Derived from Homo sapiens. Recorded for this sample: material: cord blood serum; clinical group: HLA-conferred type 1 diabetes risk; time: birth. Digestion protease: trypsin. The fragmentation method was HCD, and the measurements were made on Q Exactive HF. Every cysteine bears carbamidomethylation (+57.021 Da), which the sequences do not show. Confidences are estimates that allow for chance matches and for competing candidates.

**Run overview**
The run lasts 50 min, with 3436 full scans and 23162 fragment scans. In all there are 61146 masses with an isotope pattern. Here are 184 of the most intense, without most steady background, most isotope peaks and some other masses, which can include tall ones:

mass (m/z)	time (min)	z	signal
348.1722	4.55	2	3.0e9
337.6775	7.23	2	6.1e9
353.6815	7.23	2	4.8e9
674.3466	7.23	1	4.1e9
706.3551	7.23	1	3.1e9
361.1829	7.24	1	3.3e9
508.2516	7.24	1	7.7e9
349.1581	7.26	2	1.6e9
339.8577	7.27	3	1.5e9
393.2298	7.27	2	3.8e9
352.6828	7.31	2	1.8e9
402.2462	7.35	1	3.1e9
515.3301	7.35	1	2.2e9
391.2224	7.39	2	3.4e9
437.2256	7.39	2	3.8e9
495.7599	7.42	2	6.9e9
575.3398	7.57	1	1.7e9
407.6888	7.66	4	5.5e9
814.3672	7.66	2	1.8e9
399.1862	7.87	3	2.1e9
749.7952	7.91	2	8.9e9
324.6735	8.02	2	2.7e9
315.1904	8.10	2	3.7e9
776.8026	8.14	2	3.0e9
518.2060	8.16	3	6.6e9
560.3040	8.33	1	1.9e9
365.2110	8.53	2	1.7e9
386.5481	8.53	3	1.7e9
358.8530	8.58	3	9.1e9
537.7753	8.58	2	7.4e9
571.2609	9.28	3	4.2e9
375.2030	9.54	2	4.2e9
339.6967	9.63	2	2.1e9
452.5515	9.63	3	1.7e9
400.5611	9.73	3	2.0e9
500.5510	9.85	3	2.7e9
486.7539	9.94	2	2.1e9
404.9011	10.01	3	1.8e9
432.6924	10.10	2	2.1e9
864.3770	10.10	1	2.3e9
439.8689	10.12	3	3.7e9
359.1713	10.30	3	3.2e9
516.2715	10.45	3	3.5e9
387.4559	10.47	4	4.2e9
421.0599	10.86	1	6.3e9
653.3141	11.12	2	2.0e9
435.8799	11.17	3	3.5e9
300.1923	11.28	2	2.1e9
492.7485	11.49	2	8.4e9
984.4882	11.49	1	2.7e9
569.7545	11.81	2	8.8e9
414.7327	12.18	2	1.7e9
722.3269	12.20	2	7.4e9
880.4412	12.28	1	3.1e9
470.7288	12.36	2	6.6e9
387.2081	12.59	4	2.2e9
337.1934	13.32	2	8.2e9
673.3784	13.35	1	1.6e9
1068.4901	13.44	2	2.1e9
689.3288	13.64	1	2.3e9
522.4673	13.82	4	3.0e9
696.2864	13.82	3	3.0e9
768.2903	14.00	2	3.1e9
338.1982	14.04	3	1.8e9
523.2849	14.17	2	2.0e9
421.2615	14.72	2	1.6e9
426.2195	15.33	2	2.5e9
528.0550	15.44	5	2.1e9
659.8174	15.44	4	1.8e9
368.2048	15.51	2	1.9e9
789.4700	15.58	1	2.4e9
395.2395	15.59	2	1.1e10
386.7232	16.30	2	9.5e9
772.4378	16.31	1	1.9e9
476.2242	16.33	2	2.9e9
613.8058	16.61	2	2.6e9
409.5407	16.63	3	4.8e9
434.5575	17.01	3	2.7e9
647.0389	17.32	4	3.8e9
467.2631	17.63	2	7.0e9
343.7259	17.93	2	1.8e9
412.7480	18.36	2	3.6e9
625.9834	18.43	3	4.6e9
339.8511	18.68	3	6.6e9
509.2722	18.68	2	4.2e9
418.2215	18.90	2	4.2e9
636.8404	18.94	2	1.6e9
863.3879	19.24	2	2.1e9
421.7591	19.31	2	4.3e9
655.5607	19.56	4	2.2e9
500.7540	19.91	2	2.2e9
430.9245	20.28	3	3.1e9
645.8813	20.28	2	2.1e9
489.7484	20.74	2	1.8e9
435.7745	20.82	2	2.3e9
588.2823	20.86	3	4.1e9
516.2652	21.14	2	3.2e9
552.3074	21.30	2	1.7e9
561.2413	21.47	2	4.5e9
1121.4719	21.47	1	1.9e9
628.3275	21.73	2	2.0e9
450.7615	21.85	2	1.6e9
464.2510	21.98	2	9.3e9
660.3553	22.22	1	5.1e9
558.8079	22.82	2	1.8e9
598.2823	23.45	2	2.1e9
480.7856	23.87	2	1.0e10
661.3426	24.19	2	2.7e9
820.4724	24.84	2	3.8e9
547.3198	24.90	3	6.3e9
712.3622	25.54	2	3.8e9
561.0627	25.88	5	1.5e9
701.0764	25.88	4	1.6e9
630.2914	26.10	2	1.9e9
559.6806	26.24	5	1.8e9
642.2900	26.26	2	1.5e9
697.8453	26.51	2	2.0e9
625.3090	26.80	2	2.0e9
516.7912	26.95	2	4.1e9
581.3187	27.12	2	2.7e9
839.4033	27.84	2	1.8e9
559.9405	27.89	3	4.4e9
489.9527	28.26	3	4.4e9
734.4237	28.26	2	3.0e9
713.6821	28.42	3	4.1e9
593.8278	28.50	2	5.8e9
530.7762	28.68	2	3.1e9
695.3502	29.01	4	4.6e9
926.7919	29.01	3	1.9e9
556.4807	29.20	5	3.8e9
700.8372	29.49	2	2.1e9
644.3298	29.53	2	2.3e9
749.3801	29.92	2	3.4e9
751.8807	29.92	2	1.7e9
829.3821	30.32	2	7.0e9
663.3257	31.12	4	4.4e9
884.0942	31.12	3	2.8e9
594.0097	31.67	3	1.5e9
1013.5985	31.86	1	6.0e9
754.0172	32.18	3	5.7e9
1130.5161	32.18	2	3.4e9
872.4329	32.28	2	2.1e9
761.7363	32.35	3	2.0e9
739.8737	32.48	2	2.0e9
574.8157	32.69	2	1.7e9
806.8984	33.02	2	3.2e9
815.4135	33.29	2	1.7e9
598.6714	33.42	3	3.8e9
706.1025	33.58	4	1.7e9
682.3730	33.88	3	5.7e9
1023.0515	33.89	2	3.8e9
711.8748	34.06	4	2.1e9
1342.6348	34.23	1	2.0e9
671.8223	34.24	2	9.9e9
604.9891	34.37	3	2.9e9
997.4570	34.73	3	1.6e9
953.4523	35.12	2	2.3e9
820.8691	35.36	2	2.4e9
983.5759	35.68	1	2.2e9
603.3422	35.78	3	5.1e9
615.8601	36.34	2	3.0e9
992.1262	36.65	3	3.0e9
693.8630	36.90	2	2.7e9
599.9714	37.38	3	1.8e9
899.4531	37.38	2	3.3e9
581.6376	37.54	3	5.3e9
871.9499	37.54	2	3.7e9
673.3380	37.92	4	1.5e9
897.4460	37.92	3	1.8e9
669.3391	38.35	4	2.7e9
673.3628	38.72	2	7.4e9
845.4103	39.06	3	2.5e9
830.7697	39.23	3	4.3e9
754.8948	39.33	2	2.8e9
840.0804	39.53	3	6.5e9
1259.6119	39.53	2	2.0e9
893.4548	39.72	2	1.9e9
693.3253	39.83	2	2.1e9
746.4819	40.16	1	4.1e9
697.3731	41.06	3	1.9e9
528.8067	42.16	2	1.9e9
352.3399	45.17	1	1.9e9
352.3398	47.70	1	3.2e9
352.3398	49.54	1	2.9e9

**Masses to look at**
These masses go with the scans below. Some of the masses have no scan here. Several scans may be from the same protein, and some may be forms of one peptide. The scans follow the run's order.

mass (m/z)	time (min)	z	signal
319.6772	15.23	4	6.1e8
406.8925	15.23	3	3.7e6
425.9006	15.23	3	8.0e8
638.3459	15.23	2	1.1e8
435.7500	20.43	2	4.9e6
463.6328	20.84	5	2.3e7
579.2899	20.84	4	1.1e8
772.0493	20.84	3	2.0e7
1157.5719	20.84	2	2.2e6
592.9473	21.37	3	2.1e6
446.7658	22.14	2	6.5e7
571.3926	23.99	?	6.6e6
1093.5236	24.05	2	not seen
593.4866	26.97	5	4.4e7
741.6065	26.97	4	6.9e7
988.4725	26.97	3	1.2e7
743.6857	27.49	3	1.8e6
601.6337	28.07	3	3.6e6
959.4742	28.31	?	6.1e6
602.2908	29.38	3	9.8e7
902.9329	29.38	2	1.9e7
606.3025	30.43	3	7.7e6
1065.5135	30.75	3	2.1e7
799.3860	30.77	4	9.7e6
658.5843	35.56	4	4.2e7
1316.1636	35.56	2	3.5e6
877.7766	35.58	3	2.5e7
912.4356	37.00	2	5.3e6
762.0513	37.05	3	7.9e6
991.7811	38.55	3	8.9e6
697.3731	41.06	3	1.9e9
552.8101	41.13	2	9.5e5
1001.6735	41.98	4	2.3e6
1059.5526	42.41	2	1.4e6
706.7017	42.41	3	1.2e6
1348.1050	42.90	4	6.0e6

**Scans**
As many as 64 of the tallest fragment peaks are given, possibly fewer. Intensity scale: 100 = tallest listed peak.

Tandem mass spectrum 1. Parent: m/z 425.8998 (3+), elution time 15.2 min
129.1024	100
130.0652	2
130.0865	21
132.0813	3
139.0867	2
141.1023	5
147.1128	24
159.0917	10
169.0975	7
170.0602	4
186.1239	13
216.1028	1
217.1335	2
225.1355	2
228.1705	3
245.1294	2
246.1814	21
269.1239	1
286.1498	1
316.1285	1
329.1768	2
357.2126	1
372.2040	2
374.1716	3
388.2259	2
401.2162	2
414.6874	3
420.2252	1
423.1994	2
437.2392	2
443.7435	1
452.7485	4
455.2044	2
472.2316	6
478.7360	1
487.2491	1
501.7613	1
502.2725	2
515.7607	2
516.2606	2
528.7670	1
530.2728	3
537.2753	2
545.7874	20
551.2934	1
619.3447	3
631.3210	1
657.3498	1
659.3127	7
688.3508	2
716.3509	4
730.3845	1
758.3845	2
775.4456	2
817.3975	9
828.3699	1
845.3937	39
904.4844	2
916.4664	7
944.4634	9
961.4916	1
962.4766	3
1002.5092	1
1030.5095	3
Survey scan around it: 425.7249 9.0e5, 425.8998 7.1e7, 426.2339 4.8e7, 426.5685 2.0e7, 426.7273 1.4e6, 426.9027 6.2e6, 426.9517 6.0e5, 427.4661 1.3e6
Fragment annotation: 147.1128: y(1) +K | 246.1814: y(2) +V | 619.3447: y(5) +PFE | 775.4456: y(6) +R | 388.2259: y(6) 2+ | 904.4844: y(7) +E | 452.7485: y(7) 2+ | 545.7874: y(8) 2+ +W | 186.1239: b(2) +GK | 372.2040: b(3) +W | 657.3498: b(5) +ER | 329.1768: b(5) 2+ | 1030.5095: b(8) +PFE | 515.7607: b(8) 2+ | 129.1024: y(1)-H2O | 130.0865: y(1)-NH3 | 228.1705: y(2)-H2O | 357.2126: y(3)-H2O | 443.7435: y(7)-H2O 2+ | 537.2753: y(8)-NH3 2+ | 169.0975: b(2)-NH3 | 1002.5092: a(8) | 420.2252: prec-NH3 3+ | 374.1716: internal PFE | 472.2316: internal WER | 530.2728: internal ERPF | 159.0917: imm W | 516.2606: b(8) 2+ M+1
Top candidate: GKWERPFEVK (99%)

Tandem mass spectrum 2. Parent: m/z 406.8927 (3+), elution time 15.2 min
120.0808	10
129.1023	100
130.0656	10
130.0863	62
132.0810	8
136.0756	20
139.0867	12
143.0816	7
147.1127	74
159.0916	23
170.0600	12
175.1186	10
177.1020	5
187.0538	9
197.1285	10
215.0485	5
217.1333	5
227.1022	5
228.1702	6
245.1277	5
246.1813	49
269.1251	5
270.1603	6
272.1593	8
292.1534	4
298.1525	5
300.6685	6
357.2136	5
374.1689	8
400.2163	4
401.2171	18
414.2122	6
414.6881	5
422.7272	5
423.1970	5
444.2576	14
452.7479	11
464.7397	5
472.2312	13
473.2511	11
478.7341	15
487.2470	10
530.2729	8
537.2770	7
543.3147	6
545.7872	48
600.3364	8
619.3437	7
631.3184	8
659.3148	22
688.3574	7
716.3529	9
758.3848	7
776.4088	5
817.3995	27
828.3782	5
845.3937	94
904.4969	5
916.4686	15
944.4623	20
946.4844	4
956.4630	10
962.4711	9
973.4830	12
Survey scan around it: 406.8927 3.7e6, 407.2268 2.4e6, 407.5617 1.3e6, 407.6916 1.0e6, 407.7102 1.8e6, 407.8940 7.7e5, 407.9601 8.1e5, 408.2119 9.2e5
Relative to scan 1, this peptide measures about 57.02 Da lighter. The two peak together, so the shorter may have broken off the longer in the ion source. Shared peaks include scan 1's y(1), y(2), y(5), y(7), y(7) 2+ and y(8) 2+. Moved by the same mass, divided by the ion's charge: scan 1's b(5) 2+ to 300.6685 (b(4) 2+ here), b(8) to 973.4830 (b(7) here), b(8) 2+ to 487.2470 (b(7) 2+ here).
Fragment annotation: 147.1127: y(1) +K | 246.1813: y(2) +V | 619.3437: y(5) +PFE | 904.4969: y(7) +ER | 452.7479: y(7) 2+ | 545.7872: y(8) 2+ +W | 300.6685: b(4) 2+ | 422.7272: b(6) 2+ +PF | 973.4830: b(7) +E | 487.2470: b(7) 2+ | 129.1023: y(1)-H2O | 130.0863: y(1)-NH3 | 228.1702: y(2)-H2O | 357.2136: y(3)-H2O | 537.2770: y(8)-NH3 2+ | 298.1525: b(2)-NH3 | 292.1534: b(4)-NH3 2+ | 414.2122: b(6)-NH3 2+ | 956.4630: b(7)-NH3 | 478.7341: b(7)-NH3 2+ | 401.2171: prec-NH3 3+ | 217.1333: internal PF-CO | 245.1277: internal PF | 374.1689: internal PFE | 472.2312: internal WER | 530.2729: internal ERPF | 120.0808: imm F | 159.0916: imm W
Top candidate: KWERPFEVK (99%)

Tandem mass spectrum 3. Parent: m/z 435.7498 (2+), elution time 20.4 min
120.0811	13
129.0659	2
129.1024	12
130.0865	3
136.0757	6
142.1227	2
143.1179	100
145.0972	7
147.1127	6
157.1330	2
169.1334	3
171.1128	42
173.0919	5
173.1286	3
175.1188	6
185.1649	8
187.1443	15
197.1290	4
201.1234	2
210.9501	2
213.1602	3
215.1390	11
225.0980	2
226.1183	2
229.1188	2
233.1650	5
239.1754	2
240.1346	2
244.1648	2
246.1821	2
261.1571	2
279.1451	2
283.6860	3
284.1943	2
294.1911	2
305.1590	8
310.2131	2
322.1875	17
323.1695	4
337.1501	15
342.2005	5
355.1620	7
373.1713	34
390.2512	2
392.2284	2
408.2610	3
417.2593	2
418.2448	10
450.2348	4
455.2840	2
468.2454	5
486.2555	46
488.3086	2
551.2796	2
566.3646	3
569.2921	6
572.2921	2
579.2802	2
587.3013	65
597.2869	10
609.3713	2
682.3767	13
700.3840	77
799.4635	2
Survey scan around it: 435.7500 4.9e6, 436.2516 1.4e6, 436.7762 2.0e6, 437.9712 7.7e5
Fragment annotation: 147.1127: y(1) +K | 373.1713: y(3) +DE(-18.01) | 486.2555: y(4) +I | 587.3013: y(5) +T | 700.3840: y(6) +L | 799.4635: y(7) +V | 171.1128: b(2) +AV | 284.1943: b(3) +L | 129.1024: y(1)-H2O | 130.0865: y(1)-NH3 | 240.1346: y(2)-H2O | 355.1620: y(3)-H2O | 468.2454: y(4)-H2O | 569.2921: y(5)-H2O | 682.3767: y(6)-H2O | 143.1179: a(2) | 185.1649: internal VL-CO | 187.1443: internal LT-CO | 197.1290: internal LT-H2O | 201.1234: internal ID-CO | 213.1602: internal VL | 215.1390: internal LT | 229.1188: internal ID
Top candidate: AVLTIDE(-18.01)K (80%); or AVLTID(-18.01)EK (5%)

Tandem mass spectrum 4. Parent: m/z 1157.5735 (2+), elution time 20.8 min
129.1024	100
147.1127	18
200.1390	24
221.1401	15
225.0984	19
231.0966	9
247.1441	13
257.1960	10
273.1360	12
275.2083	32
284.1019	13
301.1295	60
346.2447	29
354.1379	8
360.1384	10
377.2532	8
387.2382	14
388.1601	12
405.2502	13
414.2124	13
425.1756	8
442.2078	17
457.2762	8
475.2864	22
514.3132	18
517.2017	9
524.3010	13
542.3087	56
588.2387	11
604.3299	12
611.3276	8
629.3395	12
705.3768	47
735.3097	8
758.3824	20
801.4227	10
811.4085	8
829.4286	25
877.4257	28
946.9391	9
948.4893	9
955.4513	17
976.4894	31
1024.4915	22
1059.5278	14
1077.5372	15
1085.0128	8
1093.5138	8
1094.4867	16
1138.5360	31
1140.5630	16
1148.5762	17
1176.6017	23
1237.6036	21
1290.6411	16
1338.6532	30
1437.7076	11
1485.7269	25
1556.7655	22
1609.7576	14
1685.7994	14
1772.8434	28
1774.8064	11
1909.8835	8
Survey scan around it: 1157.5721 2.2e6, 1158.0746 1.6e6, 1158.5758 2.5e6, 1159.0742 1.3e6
Fragment annotation: 147.1127: y(1) +K | 275.2083: y(2) +K | 346.2447: y(3) +A | 475.2864: y(4) +E | 604.3299: y(5) +E | 705.3768: y(6) +T | 877.4257: y(8) +GD | 1024.4915: y(9) +F | 1138.5360: y(10) +N | 1237.6036: y(11) +V | 1338.6532: y(12) +T | 1485.7269: y(13) +F | 1556.7655: y(14) +A | 1685.7994: y(15) +E | 1772.8434: y(16) +S | 1909.8835: y(17) +H | 955.4513: y(17) 2+ | 1093.5138: y(19) 2+ +LY | 405.2502: b(3) +KLY | 542.3087: b(4) +H | 629.3395: b(5) +S | 758.3824: b(6) +E | 829.4286: b(7) +A | 976.4894: b(8) +F | 1077.5372: b(9) +T | 1176.6017: b(10) +V | 1290.6411: b(11) +N | 1437.7076: b(12) +F | 1609.7576: b(14) +GD | 129.1024: y(1)-H2O | 257.1960: y(2)-H2O | 457.2762: y(4)-H2O | 946.9391: y(17)-NH3 2+ | 1085.0128: y(19)-NH3 2+ | 387.2382: b(3)-H2O | 524.3010: b(4)-H2O | 611.3276: b(5)-H2O | 811.4085: b(7)-H2O | 1059.5278: b(9)-H2O | 377.2532: a(3) | 514.3132: a(4) | 801.4227: a(7) | 948.4893: a(8) | 1148.5762: prec-H2O 2+ | 200.1390: internal AK | 225.0984: internal HS | 231.0966: internal TE | 273.1360: internal YH-CO | 301.1295: internal YH | 354.1379: internal HSE | 360.1384: internal TEE | 388.1601: internal YHS | 414.2124: internal LYH | 425.1756: internal HSEA | 517.2017: internal YHSE
Top candidate: KLYHSEAFTVNFGDTEEAKK (99%)

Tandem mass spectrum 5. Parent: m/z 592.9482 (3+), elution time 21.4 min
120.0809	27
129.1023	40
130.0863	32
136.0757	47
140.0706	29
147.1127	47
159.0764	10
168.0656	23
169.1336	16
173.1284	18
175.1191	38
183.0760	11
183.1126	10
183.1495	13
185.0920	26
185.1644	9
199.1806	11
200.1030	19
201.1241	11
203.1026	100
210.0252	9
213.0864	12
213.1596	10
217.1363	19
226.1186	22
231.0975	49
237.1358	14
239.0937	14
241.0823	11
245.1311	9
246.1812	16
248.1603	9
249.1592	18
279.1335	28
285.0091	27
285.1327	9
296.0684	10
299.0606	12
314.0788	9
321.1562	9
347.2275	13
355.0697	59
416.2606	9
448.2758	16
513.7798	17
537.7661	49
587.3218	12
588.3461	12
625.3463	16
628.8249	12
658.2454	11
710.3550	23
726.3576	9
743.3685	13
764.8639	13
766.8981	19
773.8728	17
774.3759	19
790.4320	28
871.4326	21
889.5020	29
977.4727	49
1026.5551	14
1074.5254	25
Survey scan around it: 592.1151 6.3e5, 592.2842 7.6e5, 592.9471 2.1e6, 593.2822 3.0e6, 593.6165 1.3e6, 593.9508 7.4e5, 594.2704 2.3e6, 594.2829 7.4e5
Fragment annotation: 147.1127: y(1) +K | 246.1812: y(2) +V | 347.2275: y(3) +T | 448.2758: y(4) +T | 790.4320: y(7) +DQV | 889.5020: y(8) +V | 1026.5551: y(9) +H | 513.7798: y(9) 2+ | 587.3218: y(10) 2+ +F | 773.8728: y(13) 2+ +EED | 231.0975: b(2) +TE | 129.1023: y(1)-H2O | 130.0863: y(1)-NH3 | 764.8639: y(13)-H2O 2+ | 213.0864: b(2)-H2O | 203.1026: a(2) | 120.0809: imm F | 774.3759: y(13) 2+ M+1
Top candidate: TEEEDFHVDQVTTVK (99%)

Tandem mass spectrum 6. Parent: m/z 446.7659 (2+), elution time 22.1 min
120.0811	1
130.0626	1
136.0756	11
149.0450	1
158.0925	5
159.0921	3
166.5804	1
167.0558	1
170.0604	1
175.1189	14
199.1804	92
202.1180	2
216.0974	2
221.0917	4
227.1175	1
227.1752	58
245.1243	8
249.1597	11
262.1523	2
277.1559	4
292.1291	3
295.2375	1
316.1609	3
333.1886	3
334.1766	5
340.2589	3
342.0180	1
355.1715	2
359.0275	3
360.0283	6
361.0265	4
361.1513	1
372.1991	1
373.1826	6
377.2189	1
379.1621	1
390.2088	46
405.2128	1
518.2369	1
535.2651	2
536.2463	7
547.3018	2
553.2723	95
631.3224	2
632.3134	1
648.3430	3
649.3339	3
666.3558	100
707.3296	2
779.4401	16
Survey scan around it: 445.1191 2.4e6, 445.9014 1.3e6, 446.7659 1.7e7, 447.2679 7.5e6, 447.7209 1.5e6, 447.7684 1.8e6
Fragment annotation: 175.1189: y(1) +R | 262.1523: y(2) +S | 553.2723: y(4) +QY | 666.3558: y(5) +I | 779.4401: y(6) +L | 227.1752: b(2) +LL | 340.2589: b(3) +I | 158.0925: y(1)-NH3 | 245.1243: y(2)-NH3 | 535.2651: y(4)-H2O | 536.2463: y(4)-NH3 | 648.3430: y(5)-H2O | 649.3339: y(5)-NH3 | 199.1804: a(2) | 292.1291: internal QY | 361.1513: internal QYS-H2O | 379.1621: internal QYS | 405.2128: internal IQY | 136.0756: imm Y
Top candidate: LLIQYSR (55%); or LLIYQSR (45%)

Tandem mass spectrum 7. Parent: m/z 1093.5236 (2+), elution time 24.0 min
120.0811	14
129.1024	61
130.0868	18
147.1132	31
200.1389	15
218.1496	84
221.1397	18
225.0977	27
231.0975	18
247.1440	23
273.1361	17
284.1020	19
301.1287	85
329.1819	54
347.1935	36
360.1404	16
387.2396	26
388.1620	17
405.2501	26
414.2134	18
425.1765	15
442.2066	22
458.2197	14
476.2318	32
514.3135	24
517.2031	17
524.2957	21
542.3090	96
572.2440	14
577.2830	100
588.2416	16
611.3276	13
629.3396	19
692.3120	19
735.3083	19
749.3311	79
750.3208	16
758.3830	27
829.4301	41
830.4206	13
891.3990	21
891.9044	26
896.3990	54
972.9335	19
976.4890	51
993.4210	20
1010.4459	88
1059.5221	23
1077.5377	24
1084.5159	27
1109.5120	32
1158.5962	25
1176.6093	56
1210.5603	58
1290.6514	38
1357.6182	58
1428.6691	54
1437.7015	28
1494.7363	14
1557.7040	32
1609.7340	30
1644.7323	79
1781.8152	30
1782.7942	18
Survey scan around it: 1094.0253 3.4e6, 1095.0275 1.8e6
Compared with scan 4, the neutral mass is about 128.10 Da lighter. Shared peaks include scan 4's b(6), b(7), b(8), b(9), b(10), b(11), b(12) and y(1). Moved by the same mass: scan 4's y(3) to 218.1496 (y(2) here), y(4) to 347.1935 (y(3) here), y(5) to 476.2318 (y(4) here), y(6) to 577.2830 (y(5) here), y(8) to 749.3311 (y(7) here).
Fragment annotation: 147.1132: y(1) +K | 218.1496: y(2) +A | 347.1935: y(3) +E | 476.2318: y(4) +E | 577.2830: y(5) +T | 692.3120: y(6) +D | 749.3311: y(7) +G | 896.3990: y(8) +F | 1010.4459: y(9) +N | 1109.5120: y(10) +V | 1210.5603: y(11) +T | 1357.6182: y(12) +F | 1428.6691: y(13) +A | 1557.7040: y(14) +E | 1644.7323: y(15) +S | 1781.8152: y(16) +H | 891.3990: y(16) 2+ | 972.9335: y(17) 2+ +Y | 405.2501: b(3) +KLY | 542.3090: b(4) +H | 629.3396: b(5) +S | 758.3830: b(6) +E | 829.4301: b(7) +A | 976.4890: b(8) +F | 1077.5377: b(9) +T | 1176.6093: b(10) +V | 1290.6514: b(11) +N | 1437.7015: b(12) +F | 1494.7363: b(13) +G | 129.1024: y(1)-H2O | 130.0868: y(1)-NH3 | 200.1389: y(2)-H2O | 329.1819: y(3)-H2O | 458.2197: y(4)-H2O | 993.4210: y(9)-NH3 | 387.2396: b(3)-H2O | 524.2957: b(4)-H2O | 611.3276: b(5)-H2O | 1059.5221: b(9)-H2O | 1158.5962: b(10)-H2O | 514.3135: a(4) | 1084.5159: prec-H2O 2+ | 225.0977: internal HS | 231.0975: internal TE | 273.1361: internal YH-CO | 301.1287: internal YH | 360.1404: internal TEE | 388.1620: internal YHS | 414.2134: internal LYH | 425.1765: internal HSEA | 517.2031: internal YHSE | 120.0811: imm F | 891.9044: y(16) 2+ M+1
Top candidate: KLYHSEAFTVNFGDTEEAK (99%)

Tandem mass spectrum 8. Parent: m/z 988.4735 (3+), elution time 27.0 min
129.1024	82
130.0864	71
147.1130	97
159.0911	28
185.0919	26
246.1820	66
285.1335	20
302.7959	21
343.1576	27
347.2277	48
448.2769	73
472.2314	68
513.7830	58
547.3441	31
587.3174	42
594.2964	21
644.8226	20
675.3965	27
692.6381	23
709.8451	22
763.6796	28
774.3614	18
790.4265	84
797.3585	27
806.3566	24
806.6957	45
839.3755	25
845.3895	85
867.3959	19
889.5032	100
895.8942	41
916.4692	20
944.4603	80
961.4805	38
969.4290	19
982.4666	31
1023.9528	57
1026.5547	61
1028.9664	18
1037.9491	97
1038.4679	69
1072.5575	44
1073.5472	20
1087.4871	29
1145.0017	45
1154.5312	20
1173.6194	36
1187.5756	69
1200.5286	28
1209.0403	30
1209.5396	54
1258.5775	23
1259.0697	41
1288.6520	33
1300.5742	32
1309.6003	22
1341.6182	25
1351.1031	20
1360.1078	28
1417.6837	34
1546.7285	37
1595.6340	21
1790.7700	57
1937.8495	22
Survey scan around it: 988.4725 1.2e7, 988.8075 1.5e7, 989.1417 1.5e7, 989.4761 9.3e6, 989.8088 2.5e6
Against scan 5, this peptide measures about 1186.58 Da heavier. Shared peaks include scan 5's y(2), y(3), y(4), y(7), y(8), y(9), y(9) 2+ and y(10) 2+. Shifted by that mass: that scan's b(2) to 1417.6837 (b(11) here).
Fragment annotation: 147.1130: y(1) +K | 246.1820: y(2) +V | 347.2277: y(3) +T | 448.2769: y(4) +T | 547.3441: y(5) +V | 675.3965: y(6) +Q | 790.4265: y(7) +D | 889.5032: y(8) +V | 1026.5547: y(9) +H | 513.7830: y(9) 2+ | 1173.6194: y(10) +F | 587.3174: y(10) 2+ | 472.2314: b(3) +WER | 845.3895: b(6) +PFE | 944.4603: b(7) +V | 1072.5575: b(8) +K | 1187.5756: b(9) +D | 594.2964: b(9) 2+ | 1288.6520: b(10) +T | 644.8226: b(10) 2+ | 1417.6837: b(11) +E | 1546.7285: b(12) +E | 1790.7700: b(14) +ED | 895.8942: b(14) 2+ | 1937.8495: b(15) +F | 969.4290: b(15) 2+ | 1037.9491: b(16) 2+ +H | 1087.4871: b(17) 2+ +V | 1145.0017: b(18) 2+ +D | 1209.0403: b(19) 2+ +Q | 1258.5775: b(20) 2+ +V | 129.1024: y(1)-H2O | 130.0864: y(1)-NH3 | 1028.9664: b(16)-H2O 2+ | 1200.5286: b(19)-NH3 2+ | 1300.5742: b(21)-NH3 2+ | 1351.1031: b(22)-NH3 2+ | 916.4692: a(7) | 982.4666: prec-H2O 3+ | 285.1335: internal FH | 343.1576: internal VDQ | 159.0911: imm W | 1209.5396: b(19) 2+ M+1 | 1259.0697: b(20) 2+ M+1
Top candidate: WERPFEVKDTEEEDFHVDQVTTVK (99%)

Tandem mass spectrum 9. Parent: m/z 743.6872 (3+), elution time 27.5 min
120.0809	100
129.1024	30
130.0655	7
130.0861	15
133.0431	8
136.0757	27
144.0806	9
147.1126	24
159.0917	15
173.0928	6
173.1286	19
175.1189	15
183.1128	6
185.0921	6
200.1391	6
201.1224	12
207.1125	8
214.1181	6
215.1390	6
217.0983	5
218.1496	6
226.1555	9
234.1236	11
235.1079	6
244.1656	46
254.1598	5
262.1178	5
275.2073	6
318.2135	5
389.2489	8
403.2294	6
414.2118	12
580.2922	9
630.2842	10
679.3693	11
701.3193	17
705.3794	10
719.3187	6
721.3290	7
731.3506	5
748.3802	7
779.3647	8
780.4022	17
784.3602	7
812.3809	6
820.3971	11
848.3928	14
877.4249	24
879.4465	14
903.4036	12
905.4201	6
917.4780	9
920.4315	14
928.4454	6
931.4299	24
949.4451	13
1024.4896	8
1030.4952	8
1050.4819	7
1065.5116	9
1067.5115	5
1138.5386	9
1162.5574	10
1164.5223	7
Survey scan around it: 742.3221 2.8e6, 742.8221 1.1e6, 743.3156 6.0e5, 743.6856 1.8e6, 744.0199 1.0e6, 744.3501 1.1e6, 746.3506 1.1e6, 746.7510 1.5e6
Fragment annotation: 147.1126: y(1) +K | 318.2135: y(2) +K(+43.01) | 389.2489: y(3) +A | 748.3802: y(6) +TEE | 920.4315: y(8) +GD | 1067.5115: y(9) +F | 414.2118: b(3) +LYH | 630.2842: b(5) +SE | 701.3193: b(6) +A | 848.3928: b(7) +F | 949.4451: b(8) +T | 1162.5574: b(10) +VN | 129.1024: y(1)-H2O | 130.0861: y(1)-NH3 | 731.3506: y(6)-NH3 | 903.4036: y(8)-NH3 | 1050.4819: y(9)-NH3 | 1164.5223: y(10)-NH3 | 931.4299: b(8)-H2O | 1030.4952: b(9)-H2O | 820.3971: a(7) | 173.1286: internal TV-CO | 183.1128: internal TV-H2O | 201.1224: internal TV | 214.1181: internal VN | 234.1236: internal NF-CO | 262.1178: internal NF | 120.0809: imm F | 136.0757: imm Y
Top candidate: LYHSEAFTVNFGDTEEAK(+43.01)K (90%)

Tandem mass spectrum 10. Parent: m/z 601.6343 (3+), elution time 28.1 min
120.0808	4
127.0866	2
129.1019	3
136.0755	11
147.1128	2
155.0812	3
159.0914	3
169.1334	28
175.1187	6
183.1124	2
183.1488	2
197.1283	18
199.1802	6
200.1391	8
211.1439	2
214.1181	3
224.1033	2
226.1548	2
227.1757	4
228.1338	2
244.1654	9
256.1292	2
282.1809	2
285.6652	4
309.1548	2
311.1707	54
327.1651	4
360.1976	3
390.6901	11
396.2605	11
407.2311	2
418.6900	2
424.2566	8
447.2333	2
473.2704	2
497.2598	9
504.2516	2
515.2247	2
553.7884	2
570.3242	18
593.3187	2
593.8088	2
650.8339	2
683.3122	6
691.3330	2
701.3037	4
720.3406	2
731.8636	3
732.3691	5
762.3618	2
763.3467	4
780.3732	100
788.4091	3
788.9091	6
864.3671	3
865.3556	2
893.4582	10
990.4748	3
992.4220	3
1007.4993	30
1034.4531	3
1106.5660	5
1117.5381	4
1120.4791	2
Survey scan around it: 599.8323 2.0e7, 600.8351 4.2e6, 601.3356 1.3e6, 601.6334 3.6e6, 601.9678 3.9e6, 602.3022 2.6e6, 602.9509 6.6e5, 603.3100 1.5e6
Fragment annotation: 147.1128: y(1) +K | 244.1654: y(2) +P | 473.2704: y(5) +GTA | 570.3242: y(6) +P | 285.6652: y(6) 2+ | 515.2247: b(4) | 701.3037: b(5) +W | 864.3671: b(6) +Y | 992.4220: b(7) +Q | 1120.4791: b(8) +Q | 780.3732: b(13) 2+ | 129.1019: y(1)-H2O | 226.1548: y(2)-H2O | 228.1338: y(5)-H2O 2+ | 256.1292: internal PGT | 327.1651: internal PGTA | 136.0755: imm Y | 159.0914: imm W
Top candidate: YDVHWYQQLPGTAPK (99%)

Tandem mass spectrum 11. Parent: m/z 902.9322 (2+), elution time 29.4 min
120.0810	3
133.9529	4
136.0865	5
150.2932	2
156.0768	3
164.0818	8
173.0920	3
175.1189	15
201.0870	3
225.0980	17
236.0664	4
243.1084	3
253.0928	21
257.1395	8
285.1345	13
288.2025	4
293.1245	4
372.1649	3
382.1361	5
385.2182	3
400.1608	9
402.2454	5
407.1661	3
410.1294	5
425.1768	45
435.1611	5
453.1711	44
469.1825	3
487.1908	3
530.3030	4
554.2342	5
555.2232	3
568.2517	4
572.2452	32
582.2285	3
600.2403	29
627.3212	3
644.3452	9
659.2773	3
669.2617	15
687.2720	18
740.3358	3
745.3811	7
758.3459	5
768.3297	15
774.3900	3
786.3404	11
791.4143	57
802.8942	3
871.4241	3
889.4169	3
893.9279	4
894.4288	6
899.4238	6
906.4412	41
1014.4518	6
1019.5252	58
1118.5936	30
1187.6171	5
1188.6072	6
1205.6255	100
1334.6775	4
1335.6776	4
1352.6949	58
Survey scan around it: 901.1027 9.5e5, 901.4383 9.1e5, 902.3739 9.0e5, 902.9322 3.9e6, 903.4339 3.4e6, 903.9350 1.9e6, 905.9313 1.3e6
Fragment annotation: 175.1189: y(1) +R | 288.2025: y(2) +I | 402.2454: y(3) +N | 530.3030: y(4) +Q | 644.3452: y(5) +N | 791.4143: y(6) +F | 906.4412: y(7) +D | 1019.5252: y(8) +I | 1118.5936: y(9) +V | 1205.6255: y(10) +S | 1352.6949: y(11) +F | 745.3811: y(12) 2+ +H | 802.8942: y(13) 2+ +D | 201.0870: b(2) +AE | 453.1711: b(4) +DH | 600.2403: b(5) +F | 687.2720: b(6) +S | 786.3404: b(7) +V | 899.4238: b(8) +I | 1014.4518: b(9) +D | 385.2182: y(3)-NH3 | 627.3212: y(5)-NH3 | 774.3900: y(6)-NH3 | 889.4169: y(7)-NH3 | 1187.6171: y(10)-H2O | 1188.6072: y(10)-NH3 | 1334.6775: y(11)-H2O | 1335.6776: y(11)-NH3 | 435.1611: b(4)-H2O | 582.2285: b(5)-H2O | 669.2617: b(6)-H2O | 768.3297: b(7)-H2O | 173.0920: a(2) | 425.1768: a(4) | 572.2452: a(5) | 659.2773: a(6) | 758.3459: a(7) | 871.4241: a(8) | 893.9279: prec-H2O 2+ | 225.0980: internal DH-CO | 243.1084: internal NQ | 253.0928: internal DH | 257.1395: internal HF-CO | 285.1345: internal HF | 372.1649: internal HFS | 382.1361: internal EDH | 400.1608: internal DHF | 487.1908: internal DHFS | 120.0810: imm F | 894.4288: prec-H2O 2+ M+1
Top candidate: AEDHFSVIDFNQNIR (99%)

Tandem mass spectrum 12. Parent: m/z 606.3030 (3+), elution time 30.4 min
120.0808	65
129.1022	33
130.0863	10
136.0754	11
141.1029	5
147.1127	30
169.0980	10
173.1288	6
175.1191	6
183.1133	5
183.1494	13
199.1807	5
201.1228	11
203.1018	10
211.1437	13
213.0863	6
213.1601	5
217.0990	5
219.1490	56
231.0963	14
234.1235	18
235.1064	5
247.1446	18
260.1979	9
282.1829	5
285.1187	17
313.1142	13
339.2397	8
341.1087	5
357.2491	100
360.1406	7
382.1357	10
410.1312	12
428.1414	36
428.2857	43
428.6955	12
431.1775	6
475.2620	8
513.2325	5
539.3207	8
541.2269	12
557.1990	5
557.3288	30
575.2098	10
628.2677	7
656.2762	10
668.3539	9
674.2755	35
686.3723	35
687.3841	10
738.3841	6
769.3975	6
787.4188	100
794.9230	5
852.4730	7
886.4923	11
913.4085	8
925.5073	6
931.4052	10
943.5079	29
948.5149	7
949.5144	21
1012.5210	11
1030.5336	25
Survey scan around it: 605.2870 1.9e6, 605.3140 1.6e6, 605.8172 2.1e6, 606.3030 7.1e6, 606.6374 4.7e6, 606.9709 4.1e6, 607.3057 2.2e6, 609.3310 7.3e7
Fragment annotation: 147.1127: y(1) +K | 260.1979: y(2) +L | 357.2491: y(3) +P | 428.2857: y(4) +A | 557.3288: y(5) +E | 686.3723: y(6) +E | 787.4188: y(7) +T | 886.4923: y(8) +V | 943.5079: y(9) +G | 1030.5336: y(10) +S | 247.1446: b(2) +VF | 674.2755: b(7) | 931.4052: b(10) +LSG | 129.1022: y(1)-H2O | 130.0863: y(1)-NH3 | 339.2397: y(3)-H2O | 539.3207: y(5)-H2O | 668.3539: y(6)-H2O | 925.5073: y(9)-H2O | 1012.5210: y(10)-H2O | 913.4085: b(10)-H2O | 219.1490: a(2) | 141.1029: internal AP-CO | 169.0980: internal AP | 173.1288: internal LS-CO | 183.1133: internal LS-H2O | 183.1494: internal PL-CO | 201.1228: internal LS | 203.1018: internal TE-CO | 211.1437: internal PL | 213.0863: internal TE-H2O | 217.0990: internal FS-H2O | 231.0963: internal TE | 235.1064: internal FS | 282.1829: internal APL | 313.1142: internal SN(-17.03)GA | 341.1087: internal N(-17.03)GAD | 360.1406: internal TEE | 431.1775: internal TEEA | 120.0808: imm F
Top candidate: VFSN(-17.03)GADLSGVTEEAPLK (70%)

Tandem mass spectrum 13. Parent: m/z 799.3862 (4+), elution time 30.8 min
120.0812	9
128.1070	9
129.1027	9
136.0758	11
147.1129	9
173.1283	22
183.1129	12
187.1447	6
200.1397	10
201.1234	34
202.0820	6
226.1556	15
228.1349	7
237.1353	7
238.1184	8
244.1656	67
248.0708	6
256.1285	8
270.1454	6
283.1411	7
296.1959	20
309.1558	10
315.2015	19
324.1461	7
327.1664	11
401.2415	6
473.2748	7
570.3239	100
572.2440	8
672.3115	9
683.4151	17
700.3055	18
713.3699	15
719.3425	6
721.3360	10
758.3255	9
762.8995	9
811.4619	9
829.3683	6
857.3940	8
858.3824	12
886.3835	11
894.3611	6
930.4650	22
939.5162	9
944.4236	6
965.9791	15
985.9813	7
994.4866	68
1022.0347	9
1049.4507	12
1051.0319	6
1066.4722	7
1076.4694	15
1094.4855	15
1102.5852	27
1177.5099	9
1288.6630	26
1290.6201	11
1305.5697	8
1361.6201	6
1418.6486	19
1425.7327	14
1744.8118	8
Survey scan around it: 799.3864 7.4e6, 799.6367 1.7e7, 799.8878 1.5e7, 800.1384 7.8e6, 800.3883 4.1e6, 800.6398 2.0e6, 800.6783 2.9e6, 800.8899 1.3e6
Compared with scan 10, this peptide measures about 1391.63 Da heavier. Shared peaks include that scan's y(1), y(2), y(5) and y(6).
Fragment annotation: 147.1129: y(1) +K | 244.1656: y(2) +P | 315.2015: y(3) +A | 473.2748: y(5) +GT | 237.1353: y(5) 2+ | 570.3239: y(6) +P | 683.4151: y(7) +L | 811.4619: y(8) +Q | 939.5162: y(9) +Q | 1102.5852: y(10) +Y | 1288.6630: y(11) +W | 1425.7327: y(12) +H | 713.3699: y(12) 2+ | 762.8995: y(13) 2+ +V | 930.4650: y(16) 2+ +GYD | 965.9791: y(17) 2+ +A | 994.4866: y(18) 2+ +G | 1051.0319: y(19) 2+ +I | 201.1234: b(2) +VT | 401.2415: b(4) +IS | 719.3425: b(7) +CTG | 1094.4855: b(11) | 1361.6201: b(25) 2+ | 129.1027: y(1)-H2O | 226.1556: y(2)-H2O | 228.1349: y(5)-H2O 2+ | 985.9813: y(18)-NH3 2+ | 183.1129: b(2)-H2O | 296.1959: b(3)-H2O | 1076.4694: b(11)-H2O | 173.1283: a(2) | 202.0820: internal SN | 238.1184: internal PGT-H2O | 248.0708: internal SC | 256.1285: internal PGT | 270.1454: internal TAP | 324.1461: internal HW | 327.1664: internal PGTA | 136.0758: imm Y
Top candidate: VTISCTGSSSNIGAGYDVHWYQQLPGTAPK (99%)

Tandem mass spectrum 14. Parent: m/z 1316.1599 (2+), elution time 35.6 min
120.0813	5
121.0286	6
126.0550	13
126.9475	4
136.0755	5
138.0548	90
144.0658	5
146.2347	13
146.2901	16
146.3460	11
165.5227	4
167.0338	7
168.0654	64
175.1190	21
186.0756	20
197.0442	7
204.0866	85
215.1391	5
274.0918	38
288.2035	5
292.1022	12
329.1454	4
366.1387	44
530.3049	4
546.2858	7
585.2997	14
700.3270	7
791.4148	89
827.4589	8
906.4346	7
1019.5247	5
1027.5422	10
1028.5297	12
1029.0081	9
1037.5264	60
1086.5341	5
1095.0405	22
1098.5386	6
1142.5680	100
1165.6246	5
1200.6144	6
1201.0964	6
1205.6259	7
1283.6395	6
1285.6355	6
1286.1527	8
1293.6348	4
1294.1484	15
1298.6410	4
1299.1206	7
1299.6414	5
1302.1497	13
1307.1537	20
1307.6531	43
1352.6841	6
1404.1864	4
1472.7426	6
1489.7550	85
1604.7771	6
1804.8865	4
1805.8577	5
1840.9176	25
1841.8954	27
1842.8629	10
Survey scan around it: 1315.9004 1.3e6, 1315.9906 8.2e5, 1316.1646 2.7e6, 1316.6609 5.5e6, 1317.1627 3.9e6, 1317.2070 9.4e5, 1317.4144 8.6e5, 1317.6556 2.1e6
Against scan 11, the neutral mass is about 826.46 Da heavier. Recurring here: scan 11's y(1), y(2), y(4), y(6), y(7), y(8), y(10) and y(11). Shifted by that mass: that scan's b(2) to 1027.5422 (b(9) here), b(9) to 1840.9176 (b(16) here).
Fragment annotation: 175.1190: y(1) +R | 288.2035: y(2) +I | 530.3049: y(4) +QN | 791.4148: y(6) +FN | 906.4346: y(7) +D | 1019.5247: y(8) +I | 1205.6259: y(10) +SV | 1352.6841: y(11) +F | 1489.7550: y(12) +H | 1604.7771: y(13) +D | 1037.5264: y(17) 2+ | 1095.0405: y(18) 2+ +D | 215.1391: b(2) +TI | 827.4589: b(7) | 1027.5422: b(9) +AE | 1142.5680: b(10) +D | 1840.9176: b(16) | 1028.5297: y(17)-H2O 2+ | 1029.0081: y(17)-NH3 2+ | 1086.5341: y(18)-NH3 2+ | 1307.1537: prec-H2O 2+ | 1307.6531: prec-NH3 2+ | 120.0813: imm F
Top candidate: TILDDLRAEDHFSVIDFNQNIR (99%)

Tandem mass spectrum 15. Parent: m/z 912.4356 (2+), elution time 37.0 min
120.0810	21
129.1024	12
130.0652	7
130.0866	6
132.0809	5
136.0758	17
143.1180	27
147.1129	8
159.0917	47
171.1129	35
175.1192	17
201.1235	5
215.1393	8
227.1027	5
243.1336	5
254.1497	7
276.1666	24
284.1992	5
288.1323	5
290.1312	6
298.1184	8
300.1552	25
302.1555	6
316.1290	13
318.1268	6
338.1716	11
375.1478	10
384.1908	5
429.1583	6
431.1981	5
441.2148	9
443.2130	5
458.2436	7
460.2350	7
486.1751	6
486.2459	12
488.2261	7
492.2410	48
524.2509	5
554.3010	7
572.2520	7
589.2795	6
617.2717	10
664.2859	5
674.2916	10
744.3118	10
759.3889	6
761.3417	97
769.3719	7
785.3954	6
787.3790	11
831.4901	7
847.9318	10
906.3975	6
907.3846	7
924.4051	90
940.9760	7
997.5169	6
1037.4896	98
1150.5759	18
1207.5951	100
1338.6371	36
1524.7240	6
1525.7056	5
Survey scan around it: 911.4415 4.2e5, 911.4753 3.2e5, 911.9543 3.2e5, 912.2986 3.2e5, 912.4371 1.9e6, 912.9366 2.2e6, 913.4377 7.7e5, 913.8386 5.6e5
Fragment annotation: -
Top candidate: no confident match

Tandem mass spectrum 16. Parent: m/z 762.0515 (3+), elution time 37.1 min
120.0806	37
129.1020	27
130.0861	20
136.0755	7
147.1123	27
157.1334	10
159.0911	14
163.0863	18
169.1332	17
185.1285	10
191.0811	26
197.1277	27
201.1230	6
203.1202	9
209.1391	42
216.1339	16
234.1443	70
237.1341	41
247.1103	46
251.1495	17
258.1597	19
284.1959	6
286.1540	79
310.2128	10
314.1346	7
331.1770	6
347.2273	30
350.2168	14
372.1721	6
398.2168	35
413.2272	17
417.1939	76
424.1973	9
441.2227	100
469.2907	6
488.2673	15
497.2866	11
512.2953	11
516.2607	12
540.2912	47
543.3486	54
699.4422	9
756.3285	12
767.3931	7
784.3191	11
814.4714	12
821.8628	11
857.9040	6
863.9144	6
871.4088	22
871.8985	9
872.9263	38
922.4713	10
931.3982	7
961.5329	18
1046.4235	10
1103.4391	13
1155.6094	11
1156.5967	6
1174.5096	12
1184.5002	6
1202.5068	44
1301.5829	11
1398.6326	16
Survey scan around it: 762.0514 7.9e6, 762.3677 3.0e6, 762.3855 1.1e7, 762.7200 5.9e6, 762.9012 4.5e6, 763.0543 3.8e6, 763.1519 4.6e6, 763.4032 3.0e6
Fragment annotation: 147.1123: y(1) +K | 234.1443: y(2) +S | 347.2273: y(3) +I | 543.3486: y(5) +PV | 699.4422: y(7) +GV | 814.4714: y(8) +D | 961.5329: y(9) +F | 1155.6094: y(11) +GH | 872.9263: y(16) 2+ | 922.4713: y(17) 2+ +V | 191.0811: b(1) +(+43.01)-F | 441.2227: b(3) +LH | 540.2912: b(4) +V | 821.8628: b(14) 2+ | 871.4088: b(15) 2+ +V | 129.1020: y(1)-H2O | 130.0861: y(1)-NH3 | 216.1339: y(2)-H2O | 863.9144: y(16)-H2O 2+ | 286.1540: b(2)-H2O | 163.0863: a(1) | 413.2272: a(3) | 512.2953: a(4) | 169.1332: internal VP-CO | 197.1277: internal VP | 201.1230: internal IS | 209.1391: internal HV-CO | 237.1341: internal HV | 251.1495: internal LH | 310.2128: internal PVI | 314.1346: internal PDT | 350.2168: internal LHV | 120.0806: imm F
Top candidate: (+43.01)-FLHVPDTFEGHFDGVPVISK (85%)

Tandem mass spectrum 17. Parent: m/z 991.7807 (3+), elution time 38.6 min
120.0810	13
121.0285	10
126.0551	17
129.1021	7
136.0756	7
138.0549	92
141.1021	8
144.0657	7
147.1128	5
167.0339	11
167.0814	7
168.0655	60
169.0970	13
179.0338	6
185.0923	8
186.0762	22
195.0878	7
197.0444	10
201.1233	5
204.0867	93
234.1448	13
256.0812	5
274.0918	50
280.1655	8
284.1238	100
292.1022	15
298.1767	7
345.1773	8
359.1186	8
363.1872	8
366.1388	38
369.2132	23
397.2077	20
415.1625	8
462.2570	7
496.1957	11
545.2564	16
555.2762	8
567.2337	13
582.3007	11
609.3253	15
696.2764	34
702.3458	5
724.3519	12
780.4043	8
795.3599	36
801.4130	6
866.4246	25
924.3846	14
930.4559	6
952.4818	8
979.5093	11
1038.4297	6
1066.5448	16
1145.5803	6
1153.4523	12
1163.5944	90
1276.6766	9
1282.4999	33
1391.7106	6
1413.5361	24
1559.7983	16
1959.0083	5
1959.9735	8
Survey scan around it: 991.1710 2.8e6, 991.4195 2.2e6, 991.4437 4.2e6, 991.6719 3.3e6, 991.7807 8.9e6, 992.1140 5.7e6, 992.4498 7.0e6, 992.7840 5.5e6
Fragment annotation: -
Top candidate: no reliable match

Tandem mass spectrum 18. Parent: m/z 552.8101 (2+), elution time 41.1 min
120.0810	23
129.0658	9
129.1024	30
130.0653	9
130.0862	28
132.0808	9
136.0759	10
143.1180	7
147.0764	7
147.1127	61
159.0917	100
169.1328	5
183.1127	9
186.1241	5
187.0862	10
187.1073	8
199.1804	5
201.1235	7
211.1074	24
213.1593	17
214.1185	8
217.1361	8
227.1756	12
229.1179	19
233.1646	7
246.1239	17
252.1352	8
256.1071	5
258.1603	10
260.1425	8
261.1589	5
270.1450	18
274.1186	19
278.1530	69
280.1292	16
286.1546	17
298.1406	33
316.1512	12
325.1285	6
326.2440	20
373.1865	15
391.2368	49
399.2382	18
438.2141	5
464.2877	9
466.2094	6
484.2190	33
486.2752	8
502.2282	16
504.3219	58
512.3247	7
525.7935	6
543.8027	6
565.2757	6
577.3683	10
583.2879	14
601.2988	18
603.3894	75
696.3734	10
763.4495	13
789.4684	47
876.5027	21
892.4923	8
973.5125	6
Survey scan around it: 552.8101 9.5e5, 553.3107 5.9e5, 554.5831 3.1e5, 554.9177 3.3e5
Fragment annotation: 147.1127: y(1) +K | 278.1530: y(2) +M | 391.2368: y(3) +L | 504.3219: y(4) +L | 603.3894: y(5) +V | 789.4684: y(6) +W | 876.5027: y(7) +S | 229.1179: b(2) +(+27.99)-LS | 316.1512: b(3) +S | 502.2282: b(4) +W | 601.2988: b(5) +V | 129.1024: y(1)-H2O | 130.0862: y(1)-NH3 | 260.1425: y(2)-H2O | 211.1074: b(2)-H2O | 298.1406: b(3)-H2O | 484.2190: b(4)-H2O | 583.2879: b(5)-H2O | 696.3734: b(6)-H2O | 201.1235: a(2) | 543.8027: prec-H2O 2+ | 199.1804: internal LL-CO | 213.1593: internal VL | 227.1756: internal LL | 246.1239: internal SW-CO | 256.1071: internal SW-H2O | 258.1603: internal WV-CO | 274.1186: internal SW | 286.1546: internal WV | 326.2440: internal VLL | 373.1865: internal SWV | 399.2382: internal WVL | 512.3247: internal WVLL | 159.0917: imm W
Top candidate: (+27.99)-LSSWVLLMK (60%); or LS(+27.99)SWVLLMK (30%)

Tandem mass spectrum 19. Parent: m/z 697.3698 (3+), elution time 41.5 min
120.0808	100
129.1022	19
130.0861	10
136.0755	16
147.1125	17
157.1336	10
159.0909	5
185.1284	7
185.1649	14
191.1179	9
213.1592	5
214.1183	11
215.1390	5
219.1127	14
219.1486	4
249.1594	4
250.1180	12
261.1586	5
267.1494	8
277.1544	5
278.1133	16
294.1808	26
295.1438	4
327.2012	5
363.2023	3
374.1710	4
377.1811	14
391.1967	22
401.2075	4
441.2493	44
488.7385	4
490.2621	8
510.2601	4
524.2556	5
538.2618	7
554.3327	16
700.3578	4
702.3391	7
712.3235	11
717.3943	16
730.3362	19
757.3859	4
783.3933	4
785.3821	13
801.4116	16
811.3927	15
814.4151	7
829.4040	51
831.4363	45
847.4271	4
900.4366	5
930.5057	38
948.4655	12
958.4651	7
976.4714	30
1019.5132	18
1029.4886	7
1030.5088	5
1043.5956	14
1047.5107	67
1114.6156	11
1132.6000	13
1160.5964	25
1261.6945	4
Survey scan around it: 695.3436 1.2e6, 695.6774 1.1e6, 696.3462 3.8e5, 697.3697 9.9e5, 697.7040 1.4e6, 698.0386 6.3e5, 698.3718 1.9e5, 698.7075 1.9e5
Fragment annotation: 147.1125: y(1) +K | 294.1808: y(2) +F | 441.2493: y(3) +F | 554.3327: y(4) +I | 717.3943: y(5) +Y | 831.4363: y(6) +N | 930.5057: y(7) +V | 1043.5956: y(8) +L | 1261.6945: y(10) +FA | 730.3362: b(6) | 829.4040: b(7) +V | 976.4714: b(8) +F | 488.7385: b(8) 2+ | 1047.5107: b(9) +A | 524.2556: b(9) 2+ | 1160.5964: b(10) +L | 129.1022: y(1)-H2O | 130.0861: y(1)-NH3 | 277.1544: y(2)-NH3 | 814.4151: y(6)-NH3 | 712.3235: b(6)-H2O | 811.3927: b(7)-H2O | 958.4651: b(8)-H2O | 1029.4886: b(9)-H2O | 215.1390: a(2) | 702.3391: a(6) | 801.4116: a(7) | 1019.5132: a(9) | 1132.6000: a(10) | 157.1336: internal AL-CO | 185.1284: internal AL | 185.1649: internal LV-CO | 191.1179: internal FA-CO | 213.1592: internal LV | 214.1183: internal VN | 219.1127: internal FA | 250.1180: internal NY-CO | 261.1586: internal IF | 267.1494: internal FF-CO | 278.1133: internal NY | 295.1438: internal FF | 327.2012: internal LVN | 377.1811: internal VNY | 391.1967: internal NYI | 490.2621: internal LVNY | 538.2618: internal NYIF | 120.0808: imm F | 136.0755: imm Y
Top candidate: ELDRDTVFALVNYIFFK (99%)

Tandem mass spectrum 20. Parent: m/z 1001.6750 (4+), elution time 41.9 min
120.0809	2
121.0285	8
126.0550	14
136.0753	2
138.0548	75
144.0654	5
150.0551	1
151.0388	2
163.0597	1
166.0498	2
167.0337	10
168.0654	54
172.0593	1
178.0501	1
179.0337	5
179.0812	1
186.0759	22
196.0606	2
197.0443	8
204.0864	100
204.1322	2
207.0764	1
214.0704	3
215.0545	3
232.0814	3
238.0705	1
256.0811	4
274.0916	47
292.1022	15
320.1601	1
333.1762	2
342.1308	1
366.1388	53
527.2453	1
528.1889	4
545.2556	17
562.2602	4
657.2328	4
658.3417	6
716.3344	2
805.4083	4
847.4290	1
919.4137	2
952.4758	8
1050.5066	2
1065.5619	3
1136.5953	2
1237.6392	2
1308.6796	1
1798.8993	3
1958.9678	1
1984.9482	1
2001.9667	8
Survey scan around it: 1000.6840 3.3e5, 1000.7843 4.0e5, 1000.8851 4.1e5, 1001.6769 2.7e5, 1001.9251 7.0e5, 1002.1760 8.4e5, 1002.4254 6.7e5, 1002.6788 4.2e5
Fragment annotation: -
Top candidate: unassigned

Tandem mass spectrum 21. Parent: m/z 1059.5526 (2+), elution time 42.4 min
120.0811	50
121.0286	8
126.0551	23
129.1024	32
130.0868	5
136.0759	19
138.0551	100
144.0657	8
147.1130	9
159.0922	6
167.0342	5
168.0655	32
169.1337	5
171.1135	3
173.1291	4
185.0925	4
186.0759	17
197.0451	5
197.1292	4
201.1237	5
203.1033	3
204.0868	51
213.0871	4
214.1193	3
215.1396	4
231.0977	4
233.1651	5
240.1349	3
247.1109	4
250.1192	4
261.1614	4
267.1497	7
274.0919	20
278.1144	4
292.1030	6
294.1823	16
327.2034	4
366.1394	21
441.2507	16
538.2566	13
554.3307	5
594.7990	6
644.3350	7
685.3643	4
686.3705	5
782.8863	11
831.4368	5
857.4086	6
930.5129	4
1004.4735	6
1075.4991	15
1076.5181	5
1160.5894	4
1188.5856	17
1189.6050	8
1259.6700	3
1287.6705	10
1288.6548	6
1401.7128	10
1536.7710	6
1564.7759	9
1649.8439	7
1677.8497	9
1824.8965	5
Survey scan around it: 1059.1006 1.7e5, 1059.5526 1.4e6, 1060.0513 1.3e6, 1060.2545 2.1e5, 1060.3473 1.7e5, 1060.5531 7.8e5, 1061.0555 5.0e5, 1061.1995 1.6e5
Relative to scan 19, this peptide measures about 28.00 Da heavier. The peaks in common include that scan's y(1), y(2), y(3), y(4), y(6) and y(7). Shifted by that mass, divided by the ion's charge: that scan's b(7) to 857.4086, b(8) to 1004.4735, b(9) to 1075.4991, b(9) 2+ to 538.2566, b(10) to 1188.5856.
Fragment annotation: 147.1130: y(1) +K | 294.1823: y(2) +F | 441.2507: y(3) +F | 554.3307: y(4) +I | 831.4368: y(6) +NY | 930.5129: y(7) +V | 857.4086: b(7) | 1004.4735: b(8) +F | 1075.4991: b(9) +A | 538.2566: b(9) 2+ | 1188.5856: b(10) +L | 594.7990: b(10) 2+ | 1287.6705: b(11) +V | 644.3350: b(11) 2+ | 1401.7128: b(12) +N | 1564.7759: b(13) +Y | 782.8863: b(13) 2+ | 1677.8497: b(14) +I | 1824.8965: b(15) +F | 129.1024: y(1)-H2O | 130.0868: y(1)-NH3 | 215.1396: a(2) | 1160.5894: a(10) | 1259.6700: a(11) | 1536.7710: a(13) | 327.2034: internal LVN | 120.0811: imm F | 136.0759: imm Y
Top candidate: ELDRDT(+27.99)VFALVNYIFFK (60%); or (+27.99)-ELDRDTVFALVNYIFFK (5%)

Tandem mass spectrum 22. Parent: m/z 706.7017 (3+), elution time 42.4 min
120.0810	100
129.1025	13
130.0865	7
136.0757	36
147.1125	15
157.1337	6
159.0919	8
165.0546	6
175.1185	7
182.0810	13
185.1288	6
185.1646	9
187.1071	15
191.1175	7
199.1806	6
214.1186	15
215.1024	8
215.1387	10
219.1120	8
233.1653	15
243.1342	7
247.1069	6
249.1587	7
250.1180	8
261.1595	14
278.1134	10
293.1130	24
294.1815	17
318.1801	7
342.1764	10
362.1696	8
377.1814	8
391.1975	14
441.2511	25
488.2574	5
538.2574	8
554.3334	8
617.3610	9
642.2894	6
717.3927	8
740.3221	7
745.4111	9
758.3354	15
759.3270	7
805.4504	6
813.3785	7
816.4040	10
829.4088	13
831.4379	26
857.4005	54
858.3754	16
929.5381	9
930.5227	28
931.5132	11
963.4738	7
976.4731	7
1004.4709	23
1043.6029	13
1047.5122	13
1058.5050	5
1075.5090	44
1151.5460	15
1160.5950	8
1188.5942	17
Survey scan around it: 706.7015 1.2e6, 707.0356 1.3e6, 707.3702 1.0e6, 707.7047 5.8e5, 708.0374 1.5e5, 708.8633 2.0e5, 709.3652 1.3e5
Compared with scan 19, the neutral mass is about 28.00 Da heavier. Shared peaks include scan 19's y(1), y(2), y(3), y(4), y(5), y(6) and y(8). Moved by the same mass, divided by the ion's charge: scan 19's b(6) to 758.3354, b(7) to 857.4005, b(8) to 1004.4709, b(9) to 1075.5090, b(9) 2+ to 538.2574.
Fragment annotation: 147.1125: y(1) +K | 294.1815: y(2) +F | 441.2511: y(3) +F | 554.3334: y(4) +I | 717.3927: y(5) +Y | 831.4379: y(6) +N | 1043.6029: y(8) +LV | 745.4111: y(12) 2+ | 243.1342: b(2) +EL | 758.3354: b(6) | 857.4005: b(7) +V | 1004.4709: b(8) +F | 1075.5090: b(9) +A | 538.2574: b(9) 2+ | 1188.5942: b(10) +L | 129.1025: y(1)-H2O | 130.0865: y(1)-NH3 | 740.3221: b(6)-H2O | 215.1387: a(2) | 829.4088: a(7) | 976.4731: a(8) | 1047.5122: a(9) | 1160.5950: a(10) | 157.1337: internal AL-CO | 185.1288: internal AL | 191.1175: internal FA-CO | 214.1186: internal VN | 219.1120: internal FA | 233.1653: internal IF-CO | 250.1180: internal NY-CO | 261.1595: internal IF | 278.1134: internal NY | 318.1801: internal VFA | 377.1814: internal VNY | 391.1975: internal NYI | 120.0810: imm F | 136.0757: imm Y
Top candidate: ELDRDT(+27.99)VFALVNYIFFK (65%); or (+27.99)-ELDRDTVFALVNYIFFK (25%)

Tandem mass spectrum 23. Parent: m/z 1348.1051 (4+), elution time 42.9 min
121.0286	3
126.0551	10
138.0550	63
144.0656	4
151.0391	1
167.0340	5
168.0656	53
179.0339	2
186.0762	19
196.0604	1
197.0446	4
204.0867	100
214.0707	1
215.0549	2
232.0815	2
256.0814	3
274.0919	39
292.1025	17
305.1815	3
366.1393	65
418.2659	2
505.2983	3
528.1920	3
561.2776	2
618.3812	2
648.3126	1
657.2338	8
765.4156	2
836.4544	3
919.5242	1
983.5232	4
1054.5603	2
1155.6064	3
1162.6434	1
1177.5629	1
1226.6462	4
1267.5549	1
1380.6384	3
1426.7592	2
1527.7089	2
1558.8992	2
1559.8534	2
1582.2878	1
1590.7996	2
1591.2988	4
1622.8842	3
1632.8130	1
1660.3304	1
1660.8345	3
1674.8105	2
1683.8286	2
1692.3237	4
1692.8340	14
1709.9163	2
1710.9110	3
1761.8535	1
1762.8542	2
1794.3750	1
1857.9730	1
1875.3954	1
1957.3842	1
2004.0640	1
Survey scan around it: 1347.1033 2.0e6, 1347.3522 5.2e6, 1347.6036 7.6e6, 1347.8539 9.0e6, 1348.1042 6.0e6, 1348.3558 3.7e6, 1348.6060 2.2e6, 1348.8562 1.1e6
Fragment annotation: -
Top candidate: none found

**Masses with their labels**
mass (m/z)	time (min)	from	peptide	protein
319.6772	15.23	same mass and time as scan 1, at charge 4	GKWERPFEVK	SERPINA1
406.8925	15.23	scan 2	KWERPFEVK	SERPINA1
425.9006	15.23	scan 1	GKWERPFEVK	SERPINA1
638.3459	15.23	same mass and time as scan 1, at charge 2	GKWERPFEVK	SERPINA1
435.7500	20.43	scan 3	AVLTIDE(-18.01)K (site uncertain)	SERPINA1 (or a close relative)
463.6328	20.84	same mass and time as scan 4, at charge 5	KLYHSEAFTVNFGDTEEAKK	SERPINA1
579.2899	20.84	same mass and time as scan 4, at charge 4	KLYHSEAFTVNFGDTEEAKK	SERPINA1
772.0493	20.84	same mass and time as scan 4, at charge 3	KLYHSEAFTVNFGDTEEAKK	SERPINA1
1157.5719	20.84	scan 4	KLYHSEAFTVNFGDTEEAKK	SERPINA1
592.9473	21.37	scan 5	TEEEDFHVDQVTTVK	SERPINA1
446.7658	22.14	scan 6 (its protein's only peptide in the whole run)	LLIQYSR (uncertain)	ABCC2, if the peptide is right (rests on one peptide)
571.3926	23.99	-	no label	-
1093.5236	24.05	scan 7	KLYHSEAFTVNFGDTEEAK	SERPINA1
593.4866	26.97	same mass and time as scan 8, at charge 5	WERPFEVKDTEEEDFHVDQVTTVK	SERPINA1
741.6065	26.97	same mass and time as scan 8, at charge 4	WERPFEVKDTEEEDFHVDQVTTVK	SERPINA1
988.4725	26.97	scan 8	WERPFEVKDTEEEDFHVDQVTTVK	SERPINA1
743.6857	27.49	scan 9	LYHSEAFTVNFGDTEEAK(+43.01)K	SERPINA1
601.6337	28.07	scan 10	YDVHWYQQLPGTAPK	IGLV1-40
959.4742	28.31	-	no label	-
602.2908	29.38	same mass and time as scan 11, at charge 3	AEDHFSVIDFNQNIR	ITIH2
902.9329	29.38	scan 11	AEDHFSVIDFNQNIR	ITIH2
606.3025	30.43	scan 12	VFSN(-17.03)GADLSGVTEEAPLK (uncertain)	SERPINA1, if the peptide is right
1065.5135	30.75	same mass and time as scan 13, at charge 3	VTISCTGSSSNIGAGYDVHWYQQLPGTAPK	IGLV1-40
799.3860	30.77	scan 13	VTISCTGSSSNIGAGYDVHWYQQLPGTAPK	IGLV1-40
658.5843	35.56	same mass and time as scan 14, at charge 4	TILDDLRAEDHFSVIDFNQNIR	ITIH2
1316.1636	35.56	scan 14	TILDDLRAEDHFSVIDFNQNIR	ITIH2
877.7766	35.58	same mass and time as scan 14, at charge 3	TILDDLRAEDHFSVIDFNQNIR	ITIH2
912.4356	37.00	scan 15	no label	-
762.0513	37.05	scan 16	(+43.01)-FLHVPDTFEGHFDGVPVISK	ITIH2
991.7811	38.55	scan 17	no label	-
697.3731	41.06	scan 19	ELDRDTVFALVNYIFFK	SERPINA1
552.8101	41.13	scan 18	(+27.99)-LSSWVLLMK (site uncertain)	SERPINA1
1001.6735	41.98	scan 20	no label	-
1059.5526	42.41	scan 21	ELDRDT(+27.99)VFALVNYIFFK (uncertain)	SERPINA1, if the peptide is right
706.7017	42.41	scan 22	ELDRDT(+27.99)VFALVNYIFFK (site uncertain)	SERPINA1
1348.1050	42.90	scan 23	no label	-

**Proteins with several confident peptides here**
- Scans 1, 2, 3, 4, 5, 7, 8, 9, 18, 19 and 22: 10 peptides of Alpha-1-antitrypsin (SERPINA1, P01009). These scans cover residues 160-179, 199-241, 259-267 and 360-367 of its 418 residues. 1 of the peptides could also come from a close relative. Scans 12 and 21 may belong here too.
- Scans 10 and 13: 2 peptides of Immunoglobulin lambda variable 1-40 (IGLV1-40, P01703). These scans cover residues 37-66 of its 118 residues.
- Scans 11, 14 and 16: 3 peptides of Inter-alpha-trypsin inhibitor heavy chain H2 (ITIH2, P19823). These scans cover residues 223-242 and 335-356 of its 946 residues.